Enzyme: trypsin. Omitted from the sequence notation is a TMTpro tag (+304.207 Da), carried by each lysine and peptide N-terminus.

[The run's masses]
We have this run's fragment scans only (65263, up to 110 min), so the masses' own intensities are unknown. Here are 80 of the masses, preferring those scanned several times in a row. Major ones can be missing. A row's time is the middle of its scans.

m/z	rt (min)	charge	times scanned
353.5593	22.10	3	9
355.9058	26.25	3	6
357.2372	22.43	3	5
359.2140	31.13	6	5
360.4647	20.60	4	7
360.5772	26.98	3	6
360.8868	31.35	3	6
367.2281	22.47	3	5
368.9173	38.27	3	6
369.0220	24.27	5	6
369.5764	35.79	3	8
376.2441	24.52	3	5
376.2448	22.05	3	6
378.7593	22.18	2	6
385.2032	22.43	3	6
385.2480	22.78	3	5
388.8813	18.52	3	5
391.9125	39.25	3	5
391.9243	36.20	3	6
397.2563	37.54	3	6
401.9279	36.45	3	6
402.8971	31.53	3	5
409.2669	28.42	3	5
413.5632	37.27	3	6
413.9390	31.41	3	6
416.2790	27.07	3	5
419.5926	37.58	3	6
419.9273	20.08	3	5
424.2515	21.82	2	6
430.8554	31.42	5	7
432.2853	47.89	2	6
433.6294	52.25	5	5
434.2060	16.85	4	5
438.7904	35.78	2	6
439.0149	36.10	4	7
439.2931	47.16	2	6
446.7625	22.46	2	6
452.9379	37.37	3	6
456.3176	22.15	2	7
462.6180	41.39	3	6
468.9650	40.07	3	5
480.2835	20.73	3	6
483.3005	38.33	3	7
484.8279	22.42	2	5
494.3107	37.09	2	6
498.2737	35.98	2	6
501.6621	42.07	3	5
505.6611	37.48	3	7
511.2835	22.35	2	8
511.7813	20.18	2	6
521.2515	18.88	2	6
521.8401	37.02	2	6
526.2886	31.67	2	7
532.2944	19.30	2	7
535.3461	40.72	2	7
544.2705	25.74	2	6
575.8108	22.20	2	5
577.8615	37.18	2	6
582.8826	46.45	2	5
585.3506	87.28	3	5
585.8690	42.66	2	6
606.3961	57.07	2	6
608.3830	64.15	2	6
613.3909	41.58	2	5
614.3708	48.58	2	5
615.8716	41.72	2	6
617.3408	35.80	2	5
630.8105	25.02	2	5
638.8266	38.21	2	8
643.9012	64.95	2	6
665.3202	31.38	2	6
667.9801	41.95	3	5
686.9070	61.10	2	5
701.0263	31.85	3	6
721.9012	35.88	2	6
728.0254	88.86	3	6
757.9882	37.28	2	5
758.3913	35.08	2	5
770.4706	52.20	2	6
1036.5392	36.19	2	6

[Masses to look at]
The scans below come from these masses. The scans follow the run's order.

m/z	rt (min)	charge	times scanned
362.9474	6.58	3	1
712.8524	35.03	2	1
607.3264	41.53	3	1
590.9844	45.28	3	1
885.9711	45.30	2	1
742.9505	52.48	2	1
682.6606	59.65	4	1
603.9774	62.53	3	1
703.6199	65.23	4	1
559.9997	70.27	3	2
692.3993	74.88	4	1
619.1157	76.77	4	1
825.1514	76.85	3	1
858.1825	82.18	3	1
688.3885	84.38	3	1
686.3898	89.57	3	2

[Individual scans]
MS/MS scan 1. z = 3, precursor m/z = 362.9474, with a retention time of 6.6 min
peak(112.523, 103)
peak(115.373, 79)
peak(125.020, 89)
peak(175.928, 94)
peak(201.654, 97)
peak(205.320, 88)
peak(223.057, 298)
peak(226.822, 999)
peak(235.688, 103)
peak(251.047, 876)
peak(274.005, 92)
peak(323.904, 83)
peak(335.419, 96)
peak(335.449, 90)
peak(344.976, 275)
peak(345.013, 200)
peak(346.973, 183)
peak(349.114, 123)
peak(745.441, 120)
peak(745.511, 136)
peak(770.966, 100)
Annotated peaks: no assignments
Candidate sequences: unassigned

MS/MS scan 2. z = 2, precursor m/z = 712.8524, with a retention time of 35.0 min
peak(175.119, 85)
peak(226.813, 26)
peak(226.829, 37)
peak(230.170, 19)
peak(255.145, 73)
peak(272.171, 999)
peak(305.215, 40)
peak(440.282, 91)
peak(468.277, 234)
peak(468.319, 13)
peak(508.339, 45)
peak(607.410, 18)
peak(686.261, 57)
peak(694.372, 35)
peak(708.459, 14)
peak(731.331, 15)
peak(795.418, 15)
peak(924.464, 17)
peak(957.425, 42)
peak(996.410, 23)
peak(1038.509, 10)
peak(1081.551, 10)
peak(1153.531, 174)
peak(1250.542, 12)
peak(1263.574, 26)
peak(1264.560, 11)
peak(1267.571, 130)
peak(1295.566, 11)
Annotated peaks: 175.12 -> y1, 272.17 -> y2, 731.33 -> y6, 957.43 -> y8, 468.28 -> b1, 694.37 -> b3, 795.42 -> b4, 924.46 -> b5, 1038.51 -> b6, 1153.53 -> b7, 255.15 -> y2-NH3, 440.28 -> a1, 686.26 -> int(PETEND), 305.22 -> whole tag
Candidate sequences:
  YPETENDPR - 99%

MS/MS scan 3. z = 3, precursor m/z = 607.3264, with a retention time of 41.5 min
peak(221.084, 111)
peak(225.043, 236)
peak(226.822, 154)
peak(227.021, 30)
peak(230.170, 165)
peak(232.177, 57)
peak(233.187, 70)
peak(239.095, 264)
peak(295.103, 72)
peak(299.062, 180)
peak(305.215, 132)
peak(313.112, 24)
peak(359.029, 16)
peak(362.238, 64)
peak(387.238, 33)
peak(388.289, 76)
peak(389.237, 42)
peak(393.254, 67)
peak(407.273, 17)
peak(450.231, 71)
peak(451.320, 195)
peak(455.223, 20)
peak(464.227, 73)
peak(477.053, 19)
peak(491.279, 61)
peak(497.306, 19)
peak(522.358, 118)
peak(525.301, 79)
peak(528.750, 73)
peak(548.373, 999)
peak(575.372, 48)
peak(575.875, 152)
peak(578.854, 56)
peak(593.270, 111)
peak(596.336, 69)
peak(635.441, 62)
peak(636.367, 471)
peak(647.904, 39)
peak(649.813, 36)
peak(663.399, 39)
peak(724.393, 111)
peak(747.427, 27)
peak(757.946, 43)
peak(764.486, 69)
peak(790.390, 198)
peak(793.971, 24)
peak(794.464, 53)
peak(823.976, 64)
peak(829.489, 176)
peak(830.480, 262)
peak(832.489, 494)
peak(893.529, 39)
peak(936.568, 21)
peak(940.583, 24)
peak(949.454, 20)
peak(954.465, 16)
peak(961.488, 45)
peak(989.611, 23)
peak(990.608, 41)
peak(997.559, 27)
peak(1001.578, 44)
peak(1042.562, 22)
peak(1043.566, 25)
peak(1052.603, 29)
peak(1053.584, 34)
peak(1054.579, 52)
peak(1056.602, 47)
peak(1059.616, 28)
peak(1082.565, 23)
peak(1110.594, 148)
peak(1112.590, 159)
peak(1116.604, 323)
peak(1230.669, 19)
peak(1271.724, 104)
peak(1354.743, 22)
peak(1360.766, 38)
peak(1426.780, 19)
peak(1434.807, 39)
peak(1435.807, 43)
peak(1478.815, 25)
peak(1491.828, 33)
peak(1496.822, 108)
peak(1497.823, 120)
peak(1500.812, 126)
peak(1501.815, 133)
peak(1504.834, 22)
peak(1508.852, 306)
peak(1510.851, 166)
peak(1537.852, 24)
Annotated peaks: 451.32 -> y1, 522.36 -> y2, 635.44 -> y3, 764.49 -> y4, 893.53 -> y5, 491.28 -> b2, 790.39 -> b5, 464.23 -> b6^2, 528.75 -> b7^2, 593.27 -> b8^2, 649.81 -> b9^2, 455.22 -> b6-H2O^2, 305.22 -> whole tag
Candidate sequences:
  ADSPDHEELAK - 90%
Further peaks fit a co-eluting peptide: GYAQKDPK/3 at m/z 607.03, with 525.30 -> b2, 548.37 -> y2, 596.34 -> b3, 663.40 -> y3, 724.39 -> b4, 1271.72 -> b6

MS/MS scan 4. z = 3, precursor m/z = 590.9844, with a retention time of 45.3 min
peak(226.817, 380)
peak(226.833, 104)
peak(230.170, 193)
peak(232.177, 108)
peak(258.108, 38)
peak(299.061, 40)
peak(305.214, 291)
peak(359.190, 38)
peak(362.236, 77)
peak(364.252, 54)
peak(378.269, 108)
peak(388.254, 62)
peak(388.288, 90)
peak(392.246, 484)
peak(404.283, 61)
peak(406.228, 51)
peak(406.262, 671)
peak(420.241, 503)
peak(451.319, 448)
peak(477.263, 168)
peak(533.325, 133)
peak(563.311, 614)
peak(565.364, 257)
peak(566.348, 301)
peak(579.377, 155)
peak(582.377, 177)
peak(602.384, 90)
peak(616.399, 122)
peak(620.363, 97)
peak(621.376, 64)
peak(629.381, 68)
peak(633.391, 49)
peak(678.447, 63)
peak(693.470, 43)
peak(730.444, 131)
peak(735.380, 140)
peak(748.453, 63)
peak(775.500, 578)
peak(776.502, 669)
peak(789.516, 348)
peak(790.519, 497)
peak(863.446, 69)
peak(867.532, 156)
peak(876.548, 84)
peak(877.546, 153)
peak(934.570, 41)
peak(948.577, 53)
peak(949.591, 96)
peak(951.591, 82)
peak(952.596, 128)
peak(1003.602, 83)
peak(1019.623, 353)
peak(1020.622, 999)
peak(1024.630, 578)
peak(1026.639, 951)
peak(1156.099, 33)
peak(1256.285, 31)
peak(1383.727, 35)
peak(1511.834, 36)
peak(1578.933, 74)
Annotated peaks: 451.32 -> y1, 566.35 -> y2, 420.24 -> b1, 533.33 -> b2, 620.36 -> b3, 735.38 -> b4, 863.45 -> b5, 392.25 -> a1, 305.21 -> whole tag
Candidate sequences:
  DISDQENVDK - 99%

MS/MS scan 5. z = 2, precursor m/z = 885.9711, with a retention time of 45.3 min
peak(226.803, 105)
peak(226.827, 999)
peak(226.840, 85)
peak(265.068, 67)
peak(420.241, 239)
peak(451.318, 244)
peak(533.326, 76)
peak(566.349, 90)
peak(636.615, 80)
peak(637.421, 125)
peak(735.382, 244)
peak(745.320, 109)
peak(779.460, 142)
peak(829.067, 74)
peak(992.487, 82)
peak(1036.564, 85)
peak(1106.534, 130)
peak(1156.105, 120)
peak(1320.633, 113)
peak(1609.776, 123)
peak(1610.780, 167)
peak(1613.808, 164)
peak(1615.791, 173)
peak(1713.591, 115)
Same neutral mass as scan 4, in a different charge state and at about the same time. The peaks in common include that scan's b1, b2, b4, y1 and y2.
Annotated peaks: 451.32 -> y1, 566.35 -> y2, 779.46 -> y4, 1036.56 -> y6, 420.24 -> b1, 533.33 -> b2, 735.38 -> b4, 992.49 -> b6, 1106.53 -> b7, 1320.63 -> b9
Candidate sequences:
  DISDQENVDK - 99%

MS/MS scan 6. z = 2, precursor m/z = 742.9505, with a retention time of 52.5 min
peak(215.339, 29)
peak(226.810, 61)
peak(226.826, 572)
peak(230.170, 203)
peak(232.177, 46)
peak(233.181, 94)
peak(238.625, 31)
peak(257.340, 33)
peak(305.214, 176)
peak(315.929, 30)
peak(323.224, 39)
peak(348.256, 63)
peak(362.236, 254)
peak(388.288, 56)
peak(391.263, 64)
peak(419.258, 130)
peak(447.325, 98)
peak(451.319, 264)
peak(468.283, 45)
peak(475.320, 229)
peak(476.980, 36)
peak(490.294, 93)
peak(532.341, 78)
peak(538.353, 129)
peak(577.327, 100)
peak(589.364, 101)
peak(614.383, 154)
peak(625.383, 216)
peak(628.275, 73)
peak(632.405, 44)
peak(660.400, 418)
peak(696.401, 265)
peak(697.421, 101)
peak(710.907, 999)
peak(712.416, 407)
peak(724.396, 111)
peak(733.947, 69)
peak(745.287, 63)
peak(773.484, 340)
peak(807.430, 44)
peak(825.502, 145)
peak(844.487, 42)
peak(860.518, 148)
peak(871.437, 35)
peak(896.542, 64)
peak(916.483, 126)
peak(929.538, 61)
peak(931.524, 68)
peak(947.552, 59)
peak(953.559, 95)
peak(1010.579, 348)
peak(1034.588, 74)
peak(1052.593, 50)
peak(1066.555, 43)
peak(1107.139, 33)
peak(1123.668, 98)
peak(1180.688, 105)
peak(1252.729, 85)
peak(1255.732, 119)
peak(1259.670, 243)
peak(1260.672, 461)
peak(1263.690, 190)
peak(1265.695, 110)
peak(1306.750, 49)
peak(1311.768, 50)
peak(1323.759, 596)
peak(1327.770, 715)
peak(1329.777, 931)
Annotated peaks: 451.32 -> y1, 538.35 -> y2, 625.38 -> y3, 712.42 -> y4, 825.50 -> y5, 896.54 -> y6, 953.56 -> y7, 1010.58 -> y8, 1123.67 -> y9, 362.24 -> b1, 475.32 -> b2, 532.34 -> b3, 589.36 -> b4, 660.40 -> b5, 773.48 -> b6, 860.52 -> b7, 947.55 -> b8, 1034.59 -> b9, 468.28 -> y7-H2O^2, 929.54 -> b8-H2O, 447.33 -> a2, 632.41 -> a5, 733.95 -> parent-H2O^2, 305.21 -> whole tag
Candidate sequences:
  GIGGAISSSK - 99%

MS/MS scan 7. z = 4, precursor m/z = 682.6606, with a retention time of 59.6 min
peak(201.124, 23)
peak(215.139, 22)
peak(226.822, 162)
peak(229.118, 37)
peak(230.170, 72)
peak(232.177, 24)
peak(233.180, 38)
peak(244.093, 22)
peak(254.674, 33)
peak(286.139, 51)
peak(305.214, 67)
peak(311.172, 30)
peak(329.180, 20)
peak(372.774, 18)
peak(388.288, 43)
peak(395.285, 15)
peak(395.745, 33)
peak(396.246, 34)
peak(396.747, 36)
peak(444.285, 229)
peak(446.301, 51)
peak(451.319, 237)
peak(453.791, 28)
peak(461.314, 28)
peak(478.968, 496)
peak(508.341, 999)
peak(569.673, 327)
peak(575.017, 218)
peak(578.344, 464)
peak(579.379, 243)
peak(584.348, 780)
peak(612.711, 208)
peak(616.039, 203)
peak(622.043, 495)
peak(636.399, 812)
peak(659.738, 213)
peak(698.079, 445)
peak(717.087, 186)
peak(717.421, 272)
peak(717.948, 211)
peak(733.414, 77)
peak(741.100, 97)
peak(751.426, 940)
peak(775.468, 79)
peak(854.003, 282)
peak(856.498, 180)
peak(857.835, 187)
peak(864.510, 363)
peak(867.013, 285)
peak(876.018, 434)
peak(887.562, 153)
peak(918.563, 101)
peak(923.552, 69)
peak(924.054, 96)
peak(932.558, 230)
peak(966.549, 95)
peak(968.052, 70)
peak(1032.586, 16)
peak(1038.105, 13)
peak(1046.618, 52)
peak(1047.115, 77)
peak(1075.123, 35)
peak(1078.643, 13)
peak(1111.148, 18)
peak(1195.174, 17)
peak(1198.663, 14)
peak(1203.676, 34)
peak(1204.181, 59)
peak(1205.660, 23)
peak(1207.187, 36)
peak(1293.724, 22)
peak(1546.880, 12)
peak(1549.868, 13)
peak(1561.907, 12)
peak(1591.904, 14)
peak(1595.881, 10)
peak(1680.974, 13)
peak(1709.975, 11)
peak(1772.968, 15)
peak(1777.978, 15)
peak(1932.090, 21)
Annotated peaks: 451.32 -> y1, 508.34 -> y2, 254.67 -> y2^2, 579.38 -> y3, 636.40 -> y4, 751.43 -> y5, 864.51 -> y6, 1078.64 -> y8, 1293.72 -> y10, 461.31 -> b1, 887.56 -> b5, 444.29 -> b5^2, 717.95 -> b7^2, 478.97 -> b7^3, 876.02 -> b10^2, 584.35 -> b10^3, 932.56 -> b11^2, 622.04 -> b11^3, 659.74 -> b12^3, 1046.62 -> b13^2, 698.08 -> b13^3, 1075.12 -> b14^2, 717.09 -> b14^3, 733.41 -> y5-H2O, 867.01 -> b10-H2O^2, 923.55 -> b11-H2O^2, 924.05 -> b11-NH3^2, 1038.11 -> b13-NH3^2, 201.12 -> int(ID-CO), 215.14 -> int(TI), 229.12 -> int(ID), 244.09 -> int(DGA), 286.14 -> int(IDG), 305.21 -> whole tag, 717.42 -> b14^3 M+1, 1047.12 -> b13^2 M+1
Candidate sequences:
  RIVVDKDNTTIIDGAGK - 99%

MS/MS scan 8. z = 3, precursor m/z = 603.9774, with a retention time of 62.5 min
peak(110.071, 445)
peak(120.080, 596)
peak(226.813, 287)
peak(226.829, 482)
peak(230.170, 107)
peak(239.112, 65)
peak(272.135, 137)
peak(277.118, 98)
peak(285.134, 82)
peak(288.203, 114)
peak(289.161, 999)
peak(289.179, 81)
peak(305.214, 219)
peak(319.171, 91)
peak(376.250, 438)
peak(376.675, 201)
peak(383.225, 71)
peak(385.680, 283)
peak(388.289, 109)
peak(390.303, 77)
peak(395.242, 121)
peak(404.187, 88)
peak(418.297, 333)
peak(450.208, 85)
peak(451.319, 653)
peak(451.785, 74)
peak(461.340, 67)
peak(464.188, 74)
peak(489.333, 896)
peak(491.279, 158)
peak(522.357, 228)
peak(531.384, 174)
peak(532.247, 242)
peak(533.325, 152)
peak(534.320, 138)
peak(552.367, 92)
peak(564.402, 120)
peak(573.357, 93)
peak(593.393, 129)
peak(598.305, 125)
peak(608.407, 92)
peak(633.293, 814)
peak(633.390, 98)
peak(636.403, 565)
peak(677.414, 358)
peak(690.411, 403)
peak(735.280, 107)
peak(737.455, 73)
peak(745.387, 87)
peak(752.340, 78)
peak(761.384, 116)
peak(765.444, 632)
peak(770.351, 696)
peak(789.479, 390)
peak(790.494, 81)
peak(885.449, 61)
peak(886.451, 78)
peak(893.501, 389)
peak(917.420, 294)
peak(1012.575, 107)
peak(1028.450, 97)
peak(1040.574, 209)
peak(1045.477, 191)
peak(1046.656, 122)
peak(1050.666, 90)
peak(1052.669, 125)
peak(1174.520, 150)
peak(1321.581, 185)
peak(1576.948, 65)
Annotated peaks: 289.16 -> y2, 404.19 -> y3, 532.25 -> y4, 633.29 -> y5, 770.35 -> y6, 385.68 -> y6^2, 917.42 -> y7, 1045.48 -> y8, 1174.52 -> y9, 1321.58 -> y10, 376.25 -> b1, 489.33 -> b2, 636.40 -> b3, 765.44 -> b4, 893.50 -> b5, 1040.57 -> b6, 761.38 -> b10^2, 272.14 -> y2-NH3, 752.34 -> y6-H2O, 376.68 -> y6-H2O^2, 450.21 -> y7-H2O^2, 1028.45 -> y8-NH3, 461.34 -> a2, 608.41 -> a3, 1012.58 -> a6, 598.31 -> parent-NH3^3, 239.11 -> int(HT), 277.12 -> int(FE), 285.13 -> int(FH), 110.07 -> imm. H, 120.08 -> imm. F, 305.21 -> whole tag
Candidate sequences:
  ALFEQFHTQDNR - 99%

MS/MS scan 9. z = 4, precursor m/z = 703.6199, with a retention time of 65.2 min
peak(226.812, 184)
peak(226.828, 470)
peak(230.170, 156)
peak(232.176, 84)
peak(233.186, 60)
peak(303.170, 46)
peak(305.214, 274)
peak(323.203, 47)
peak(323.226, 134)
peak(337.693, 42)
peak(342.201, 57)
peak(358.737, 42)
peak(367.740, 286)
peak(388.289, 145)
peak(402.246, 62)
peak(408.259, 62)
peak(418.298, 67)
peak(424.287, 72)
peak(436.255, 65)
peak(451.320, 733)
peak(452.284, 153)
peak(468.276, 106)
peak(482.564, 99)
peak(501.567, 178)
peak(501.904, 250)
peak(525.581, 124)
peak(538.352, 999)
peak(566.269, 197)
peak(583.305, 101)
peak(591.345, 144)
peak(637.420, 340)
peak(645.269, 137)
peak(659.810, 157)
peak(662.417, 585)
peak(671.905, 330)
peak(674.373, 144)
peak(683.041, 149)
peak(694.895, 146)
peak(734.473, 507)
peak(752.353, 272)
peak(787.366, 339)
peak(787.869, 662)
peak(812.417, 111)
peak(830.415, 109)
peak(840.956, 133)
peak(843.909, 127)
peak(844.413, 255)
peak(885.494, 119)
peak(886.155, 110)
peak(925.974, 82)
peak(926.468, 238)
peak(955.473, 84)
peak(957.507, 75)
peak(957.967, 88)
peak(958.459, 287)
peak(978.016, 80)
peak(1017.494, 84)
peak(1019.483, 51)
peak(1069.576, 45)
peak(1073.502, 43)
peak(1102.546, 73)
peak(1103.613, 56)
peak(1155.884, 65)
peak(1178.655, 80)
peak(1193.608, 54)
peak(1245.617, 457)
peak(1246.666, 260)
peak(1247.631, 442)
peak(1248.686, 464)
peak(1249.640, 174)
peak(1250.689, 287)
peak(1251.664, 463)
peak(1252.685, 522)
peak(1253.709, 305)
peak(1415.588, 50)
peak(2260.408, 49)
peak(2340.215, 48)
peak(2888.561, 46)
Annotated peaks: 451.32 -> y1, 538.35 -> y2, 637.42 -> y3, 734.47 -> y4, 367.74 -> y4^2, 1017.49 -> b5, 566.27 -> b6^2, 482.56 -> b8^3, 501.57 -> b9^3, 787.37 -> b10^2, 843.91 -> b11^2, 957.97 -> b13^2, 358.74 -> y4-H2O^2, 957.51 -> y14-H2O^2, 342.20 -> int(LLD), 305.21 -> whole tag, 501.90 -> b9^3 M+1, 844.41 -> b11^2 M+1
Candidate sequences:
  M[Oxidation]YQHHNWQGALLDYPVSK - 98%

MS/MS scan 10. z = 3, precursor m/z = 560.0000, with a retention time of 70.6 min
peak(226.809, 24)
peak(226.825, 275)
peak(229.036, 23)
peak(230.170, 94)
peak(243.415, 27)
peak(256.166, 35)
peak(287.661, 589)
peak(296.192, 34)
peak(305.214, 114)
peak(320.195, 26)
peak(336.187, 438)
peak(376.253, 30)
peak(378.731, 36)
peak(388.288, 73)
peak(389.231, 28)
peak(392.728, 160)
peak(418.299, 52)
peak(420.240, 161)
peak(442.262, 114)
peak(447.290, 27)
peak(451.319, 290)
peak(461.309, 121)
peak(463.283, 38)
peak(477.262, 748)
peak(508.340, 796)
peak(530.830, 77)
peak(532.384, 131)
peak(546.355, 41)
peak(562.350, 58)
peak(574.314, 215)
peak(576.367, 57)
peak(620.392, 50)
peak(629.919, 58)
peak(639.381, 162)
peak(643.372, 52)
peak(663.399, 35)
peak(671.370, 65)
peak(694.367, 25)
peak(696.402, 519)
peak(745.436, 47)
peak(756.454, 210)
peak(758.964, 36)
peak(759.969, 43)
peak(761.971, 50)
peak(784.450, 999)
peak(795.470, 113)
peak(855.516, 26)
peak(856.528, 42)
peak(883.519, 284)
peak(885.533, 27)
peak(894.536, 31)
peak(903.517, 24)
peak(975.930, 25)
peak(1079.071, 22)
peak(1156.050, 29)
Annotated peaks: 451.32 -> y1, 508.34 -> y2, 639.38 -> y3, 320.20 -> y3^2, 696.40 -> y4, 795.47 -> y5, 894.54 -> y6, 420.24 -> b1, 477.26 -> b2, 574.31 -> b3, 671.37 -> b4, 784.45 -> b5, 883.52 -> b6, 643.37 -> a4, 756.45 -> a5, 256.17 -> int(VVG), 305.21 -> whole tag
Candidate sequences:
  DGPPLVVGMGK - 99%

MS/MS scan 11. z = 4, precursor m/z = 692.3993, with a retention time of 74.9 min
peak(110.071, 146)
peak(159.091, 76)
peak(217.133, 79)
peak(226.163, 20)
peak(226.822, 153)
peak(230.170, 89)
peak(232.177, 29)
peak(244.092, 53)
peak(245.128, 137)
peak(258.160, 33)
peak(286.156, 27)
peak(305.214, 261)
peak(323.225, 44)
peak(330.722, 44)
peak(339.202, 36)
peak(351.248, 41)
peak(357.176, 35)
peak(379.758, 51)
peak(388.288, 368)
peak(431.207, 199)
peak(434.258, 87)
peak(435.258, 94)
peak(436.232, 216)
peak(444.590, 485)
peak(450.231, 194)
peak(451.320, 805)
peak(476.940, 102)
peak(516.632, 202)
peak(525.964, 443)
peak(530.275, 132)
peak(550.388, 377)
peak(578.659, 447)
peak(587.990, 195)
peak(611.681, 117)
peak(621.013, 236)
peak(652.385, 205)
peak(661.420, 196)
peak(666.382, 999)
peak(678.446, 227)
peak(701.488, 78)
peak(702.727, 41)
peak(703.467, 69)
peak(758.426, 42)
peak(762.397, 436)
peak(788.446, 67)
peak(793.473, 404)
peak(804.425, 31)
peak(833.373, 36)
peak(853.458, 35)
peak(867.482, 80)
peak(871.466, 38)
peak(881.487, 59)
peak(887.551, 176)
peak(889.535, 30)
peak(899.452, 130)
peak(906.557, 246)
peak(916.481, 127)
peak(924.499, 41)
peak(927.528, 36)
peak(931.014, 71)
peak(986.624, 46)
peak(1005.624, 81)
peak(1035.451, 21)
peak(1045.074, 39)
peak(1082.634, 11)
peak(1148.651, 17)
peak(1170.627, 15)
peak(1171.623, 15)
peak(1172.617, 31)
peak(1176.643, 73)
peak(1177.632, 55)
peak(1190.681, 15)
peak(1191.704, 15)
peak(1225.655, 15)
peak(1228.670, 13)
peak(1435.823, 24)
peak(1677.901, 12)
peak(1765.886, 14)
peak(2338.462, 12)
Annotated peaks: 451.32 -> y1, 226.16 -> y1^2, 550.39 -> y2, 678.45 -> y3, 793.47 -> y4, 906.56 -> y5, 1005.62 -> y6, 1191.70 -> y7, 1435.82 -> y9, 434.26 -> b1, 762.40 -> b4, 899.45 -> b5, 450.23 -> b5^2, 666.38 -> b6^2, 444.59 -> b6^3, 476.94 -> b7^3, 788.45 -> b8^2, 525.96 -> b8^3, 881.49 -> b9^2, 587.99 -> b9^3, 931.01 -> b10^2, 621.01 -> b10^3, 1045.07 -> b12^2, 661.42 -> y3-NH3, 889.54 -> y5-NH3, 217.13 -> int(PF-CO), 244.09 -> int(DQ), 245.13 -> int(PF), 258.16 -> int(WV-CO), 286.16 -> int(WV), 357.18 -> int(IDQ), 431.21 -> int(PFW), 530.28 -> int(PFWV), 110.07 -> imm. H, 159.09 -> imm. W, 305.21 -> whole tag
Candidate sequences:
  EVNDHKPFWVIDQVK - 99%

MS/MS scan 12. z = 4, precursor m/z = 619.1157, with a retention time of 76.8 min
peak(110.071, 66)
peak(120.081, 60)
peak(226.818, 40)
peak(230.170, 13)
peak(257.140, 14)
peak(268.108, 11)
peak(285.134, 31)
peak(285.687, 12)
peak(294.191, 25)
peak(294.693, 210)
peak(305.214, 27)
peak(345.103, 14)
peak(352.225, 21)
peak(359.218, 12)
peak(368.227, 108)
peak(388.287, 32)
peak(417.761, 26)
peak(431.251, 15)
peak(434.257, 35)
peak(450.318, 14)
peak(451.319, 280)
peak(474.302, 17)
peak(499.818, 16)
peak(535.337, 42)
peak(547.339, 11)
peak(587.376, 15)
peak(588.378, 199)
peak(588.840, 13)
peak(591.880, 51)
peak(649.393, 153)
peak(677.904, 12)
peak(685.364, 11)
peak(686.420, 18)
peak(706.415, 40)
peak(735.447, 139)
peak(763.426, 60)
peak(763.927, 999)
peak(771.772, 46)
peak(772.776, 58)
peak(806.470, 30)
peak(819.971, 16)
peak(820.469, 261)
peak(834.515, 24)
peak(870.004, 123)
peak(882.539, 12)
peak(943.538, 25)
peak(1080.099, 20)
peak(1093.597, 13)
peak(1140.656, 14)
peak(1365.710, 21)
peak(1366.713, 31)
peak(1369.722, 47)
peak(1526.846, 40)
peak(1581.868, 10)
Annotated peaks: 451.32 -> y1, 588.38 -> y2, 294.69 -> y2^2, 735.45 -> y3, 368.23 -> y3^2, 834.52 -> y4, 417.76 -> y4^2, 474.30 -> y5^2, 588.84 -> y8^2, 434.26 -> b1, 547.34 -> b2, 352.23 -> b3^2, 499.82 -> b6^2, 535.34 -> b7^2, 591.88 -> b8^2, 649.39 -> b9^2, 677.90 -> b10^2, 706.42 -> b11^2, 1526.85 -> b12, 763.93 -> b12^2, 820.47 -> b13^2, 870.00 -> b14^2, 943.54 -> b15^2, 686.42 -> b3-NH3, 882.54 -> b5-NH3, 257.14 -> int(FH-CO), 285.13 -> int(FH), 345.10 -> int(DGGD), 110.07 -> imm. H, 120.08 -> imm. F, 305.21 -> whole tag
Candidate sequences:
  EIRPVVALDGGDIVFHK - 99%

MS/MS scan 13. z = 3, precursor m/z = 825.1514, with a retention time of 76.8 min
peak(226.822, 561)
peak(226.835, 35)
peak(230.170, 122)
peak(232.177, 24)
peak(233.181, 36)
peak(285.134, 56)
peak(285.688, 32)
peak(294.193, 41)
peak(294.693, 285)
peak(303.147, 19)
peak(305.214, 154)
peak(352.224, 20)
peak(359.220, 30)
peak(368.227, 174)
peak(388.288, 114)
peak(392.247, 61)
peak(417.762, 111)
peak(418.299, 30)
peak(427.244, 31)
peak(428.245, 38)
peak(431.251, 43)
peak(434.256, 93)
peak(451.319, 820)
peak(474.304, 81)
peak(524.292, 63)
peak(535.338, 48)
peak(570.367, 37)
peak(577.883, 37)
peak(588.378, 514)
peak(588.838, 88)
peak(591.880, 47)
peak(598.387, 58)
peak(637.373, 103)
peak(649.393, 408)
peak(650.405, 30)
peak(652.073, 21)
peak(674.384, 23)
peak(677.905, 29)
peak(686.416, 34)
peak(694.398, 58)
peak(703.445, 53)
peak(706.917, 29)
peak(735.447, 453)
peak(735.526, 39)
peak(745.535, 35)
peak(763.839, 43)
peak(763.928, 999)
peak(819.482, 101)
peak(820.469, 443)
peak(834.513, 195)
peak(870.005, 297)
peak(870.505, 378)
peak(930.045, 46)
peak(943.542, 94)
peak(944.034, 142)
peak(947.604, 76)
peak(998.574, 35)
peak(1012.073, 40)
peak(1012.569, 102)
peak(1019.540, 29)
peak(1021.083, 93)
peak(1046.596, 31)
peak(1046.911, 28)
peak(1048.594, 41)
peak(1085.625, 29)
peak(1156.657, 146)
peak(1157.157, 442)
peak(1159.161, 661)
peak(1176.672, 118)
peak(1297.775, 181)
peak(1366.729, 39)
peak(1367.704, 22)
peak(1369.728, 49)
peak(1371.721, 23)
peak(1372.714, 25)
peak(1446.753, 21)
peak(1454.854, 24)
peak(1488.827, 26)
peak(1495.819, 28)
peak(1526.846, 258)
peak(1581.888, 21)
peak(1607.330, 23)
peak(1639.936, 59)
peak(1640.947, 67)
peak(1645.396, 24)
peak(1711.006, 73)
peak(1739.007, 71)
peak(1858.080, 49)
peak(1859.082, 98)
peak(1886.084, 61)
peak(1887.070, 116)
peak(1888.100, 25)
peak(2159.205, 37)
Same neutral mass as scan 12, in a different charge state and at about the same time. The peaks in common include that scan's y2, y2^2, y3, y3^2, y4, y4^2, y5^2 and y8^2.
Annotated peaks: 451.32 -> y1, 588.38 -> y2, 294.69 -> y2^2, 735.45 -> y3, 368.23 -> y3^2, 834.51 -> y4, 417.76 -> y4^2, 947.60 -> y5, 474.30 -> y5^2, 1176.67 -> y8, 588.84 -> y8^2, 434.26 -> b1, 703.45 -> b3, 352.22 -> b3^2, 535.34 -> b7^2, 591.88 -> b8^2, 1297.78 -> b9, 649.39 -> b9^2, 677.91 -> b10^2, 1526.85 -> b12, 763.93 -> b12^2, 1639.94 -> b13, 820.47 -> b13^2, 1739.01 -> b14, 870.01 -> b14^2, 1886.08 -> b15, 943.54 -> b15^2, 1012.07 -> b16^2, 570.37 -> y2-H2O, 686.42 -> b3-NH3, 1711.01 -> a14, 1858.08 -> a15, 819.48 -> parent-NH3^3, 285.13 -> int(FH), 305.21 -> whole tag, 870.51 -> b14^2 M+1, 1640.95 -> b13 M+1, 1859.08 -> a15 M+1
Candidate sequences:
  EIRPVVALDGGDIVFHK - 99%

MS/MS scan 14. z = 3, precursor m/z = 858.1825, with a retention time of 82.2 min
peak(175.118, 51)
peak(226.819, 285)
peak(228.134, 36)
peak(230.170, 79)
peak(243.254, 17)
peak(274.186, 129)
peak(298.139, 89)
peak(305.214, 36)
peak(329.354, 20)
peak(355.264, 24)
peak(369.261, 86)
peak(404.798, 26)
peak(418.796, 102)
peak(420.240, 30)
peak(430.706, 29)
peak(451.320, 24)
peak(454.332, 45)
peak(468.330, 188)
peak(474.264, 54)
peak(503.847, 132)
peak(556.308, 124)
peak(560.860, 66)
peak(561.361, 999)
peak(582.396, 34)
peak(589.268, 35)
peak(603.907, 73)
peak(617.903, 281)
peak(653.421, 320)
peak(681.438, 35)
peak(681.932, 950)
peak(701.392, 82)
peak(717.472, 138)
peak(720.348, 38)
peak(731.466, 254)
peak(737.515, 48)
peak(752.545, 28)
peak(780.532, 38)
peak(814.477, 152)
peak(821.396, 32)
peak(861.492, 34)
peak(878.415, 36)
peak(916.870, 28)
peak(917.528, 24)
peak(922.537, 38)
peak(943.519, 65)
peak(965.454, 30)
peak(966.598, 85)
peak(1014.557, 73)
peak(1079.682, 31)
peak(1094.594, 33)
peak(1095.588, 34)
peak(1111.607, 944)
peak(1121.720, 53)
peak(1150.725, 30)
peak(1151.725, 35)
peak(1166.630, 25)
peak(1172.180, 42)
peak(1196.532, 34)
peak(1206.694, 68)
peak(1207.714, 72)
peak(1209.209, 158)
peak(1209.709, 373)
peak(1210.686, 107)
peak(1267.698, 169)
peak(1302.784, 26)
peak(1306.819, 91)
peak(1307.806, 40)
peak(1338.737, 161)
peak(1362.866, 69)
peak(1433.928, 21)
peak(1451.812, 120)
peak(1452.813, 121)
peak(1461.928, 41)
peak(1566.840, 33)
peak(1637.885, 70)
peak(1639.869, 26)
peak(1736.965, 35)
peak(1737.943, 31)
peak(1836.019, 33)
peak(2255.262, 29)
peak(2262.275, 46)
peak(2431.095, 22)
Annotated peaks: 175.12 -> y1, 274.19 -> y2, 474.26 -> y4, 701.39 -> y6, 814.48 -> y7, 943.52 -> y8, 1014.56 -> y9, 1111.61 -> y10, 556.31 -> y10^2, 1210.69 -> y11, 1267.70 -> y12, 1338.74 -> y13, 1451.81 -> y14, 1566.84 -> y15, 1637.89 -> y16, 1736.97 -> y17, 1836.02 -> y18, 737.52 -> b1, 369.26 -> b1^2, 418.80 -> b2^2, 468.33 -> b3^2, 503.85 -> b4^2, 1121.72 -> b5, 561.36 -> b5^2, 617.90 -> b6^2, 653.42 -> b7^2, 1362.87 -> b8, 681.93 -> b8^2, 1461.93 -> b9, 731.47 -> b9^2, 1433.93 -> a9, 228.13 -> int(IN), 298.14 -> int(PAQ[Deamidated]), 305.21 -> whole tag, 1452.81 -> y14 M+1
Candidate sequences:
  KVVADIAGVPAQ[Deamidated]INIAEVR - 99%

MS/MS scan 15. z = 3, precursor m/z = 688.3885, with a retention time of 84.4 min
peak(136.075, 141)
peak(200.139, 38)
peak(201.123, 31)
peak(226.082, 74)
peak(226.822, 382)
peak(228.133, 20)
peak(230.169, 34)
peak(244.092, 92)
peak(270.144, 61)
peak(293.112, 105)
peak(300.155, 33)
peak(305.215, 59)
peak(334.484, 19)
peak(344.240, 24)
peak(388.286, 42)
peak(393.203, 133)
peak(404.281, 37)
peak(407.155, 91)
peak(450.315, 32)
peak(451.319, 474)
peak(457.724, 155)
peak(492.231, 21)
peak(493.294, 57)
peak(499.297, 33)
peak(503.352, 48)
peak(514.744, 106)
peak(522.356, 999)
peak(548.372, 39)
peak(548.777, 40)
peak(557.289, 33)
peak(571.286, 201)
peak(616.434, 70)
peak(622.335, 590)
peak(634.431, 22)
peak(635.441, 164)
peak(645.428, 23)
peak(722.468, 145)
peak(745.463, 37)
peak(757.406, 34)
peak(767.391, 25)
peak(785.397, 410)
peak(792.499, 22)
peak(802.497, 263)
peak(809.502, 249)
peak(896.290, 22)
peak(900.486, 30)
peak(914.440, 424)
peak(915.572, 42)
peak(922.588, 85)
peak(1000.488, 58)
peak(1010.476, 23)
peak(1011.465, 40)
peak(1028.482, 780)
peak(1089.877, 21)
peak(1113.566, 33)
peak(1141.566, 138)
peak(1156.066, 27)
Annotated peaks: 451.32 -> y1, 522.36 -> y2, 635.44 -> y3, 722.47 -> y4, 809.50 -> y5, 922.59 -> y6, 493.29 -> b2, 622.34 -> b3, 785.40 -> b4, 914.44 -> b5, 1028.48 -> b6, 1141.57 -> b7, 767.39 -> b4-H2O, 1010.48 -> b6-H2O, 1011.47 -> b6-NH3, 757.41 -> a4, 1000.49 -> a6, 1113.57 -> a7, 200.14 -> int(NI-CO), 201.12 -> int(LS), 226.08 -> int(EN-H2O), 228.13 -> int(NI), 244.09 -> int(EN), 293.11 -> int(EY), 407.16 -> int(YEN), 136.08 -> imm. Y, 305.22 -> whole tag
Candidate sequences:
  STEYENILSSLAK - 99%

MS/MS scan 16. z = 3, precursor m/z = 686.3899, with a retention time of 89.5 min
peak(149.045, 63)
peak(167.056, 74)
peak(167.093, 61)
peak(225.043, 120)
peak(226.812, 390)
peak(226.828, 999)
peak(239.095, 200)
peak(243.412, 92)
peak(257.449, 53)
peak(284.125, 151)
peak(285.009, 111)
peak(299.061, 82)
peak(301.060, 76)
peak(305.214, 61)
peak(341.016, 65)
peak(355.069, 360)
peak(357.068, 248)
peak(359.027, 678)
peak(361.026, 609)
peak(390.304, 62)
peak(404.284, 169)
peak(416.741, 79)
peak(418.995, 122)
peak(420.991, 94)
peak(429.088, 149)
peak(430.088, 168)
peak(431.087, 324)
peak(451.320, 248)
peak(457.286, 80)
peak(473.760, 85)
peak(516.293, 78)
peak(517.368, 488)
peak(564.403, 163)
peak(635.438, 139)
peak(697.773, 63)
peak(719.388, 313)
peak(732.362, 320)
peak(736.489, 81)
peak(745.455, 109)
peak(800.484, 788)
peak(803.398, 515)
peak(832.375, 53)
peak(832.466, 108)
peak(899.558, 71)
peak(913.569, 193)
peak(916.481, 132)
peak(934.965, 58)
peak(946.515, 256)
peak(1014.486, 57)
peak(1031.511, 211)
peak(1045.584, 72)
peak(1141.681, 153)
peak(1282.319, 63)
Annotated peaks: 516.29 -> y4, 732.36 -> y6, 803.40 -> y7, 916.48 -> y8, 1031.51 -> y9, 404.28 -> b1, 517.37 -> b2, 800.48 -> b5, 913.57 -> b6, 1141.68 -> b8, 1014.49 -> y9-NH3, 284.13 -> int(PAD), 305.21 -> whole tag
Candidate sequences:
  VLPADLLDIASENNLR - 99%

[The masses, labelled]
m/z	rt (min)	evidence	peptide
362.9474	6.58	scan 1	not assigned
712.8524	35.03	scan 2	YPETENDPR
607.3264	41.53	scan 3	ADSPDHEELAK
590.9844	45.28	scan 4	DISDQENVDK
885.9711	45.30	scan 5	DISDQENVDK
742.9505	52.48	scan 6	GIGGAISSSK
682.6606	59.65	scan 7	RIVVDKDNTTIIDGAGK
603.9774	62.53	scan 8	ALFEQFHTQDNR
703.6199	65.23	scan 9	M[Oxidation]YQHHNWQGALLDYPVSK
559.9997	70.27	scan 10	DGPPLVVGMGK
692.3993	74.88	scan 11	EVNDHKPFWVIDQVK
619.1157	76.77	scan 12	EIRPVVALDGGDIVFHK
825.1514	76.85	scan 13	EIRPVVALDGGDIVFHK
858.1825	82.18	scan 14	KVVADIAGVPAQ[Deamidated]INIAEVR
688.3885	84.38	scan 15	STEYENILSSLAK
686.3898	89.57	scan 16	VLPADLLDIASENNLR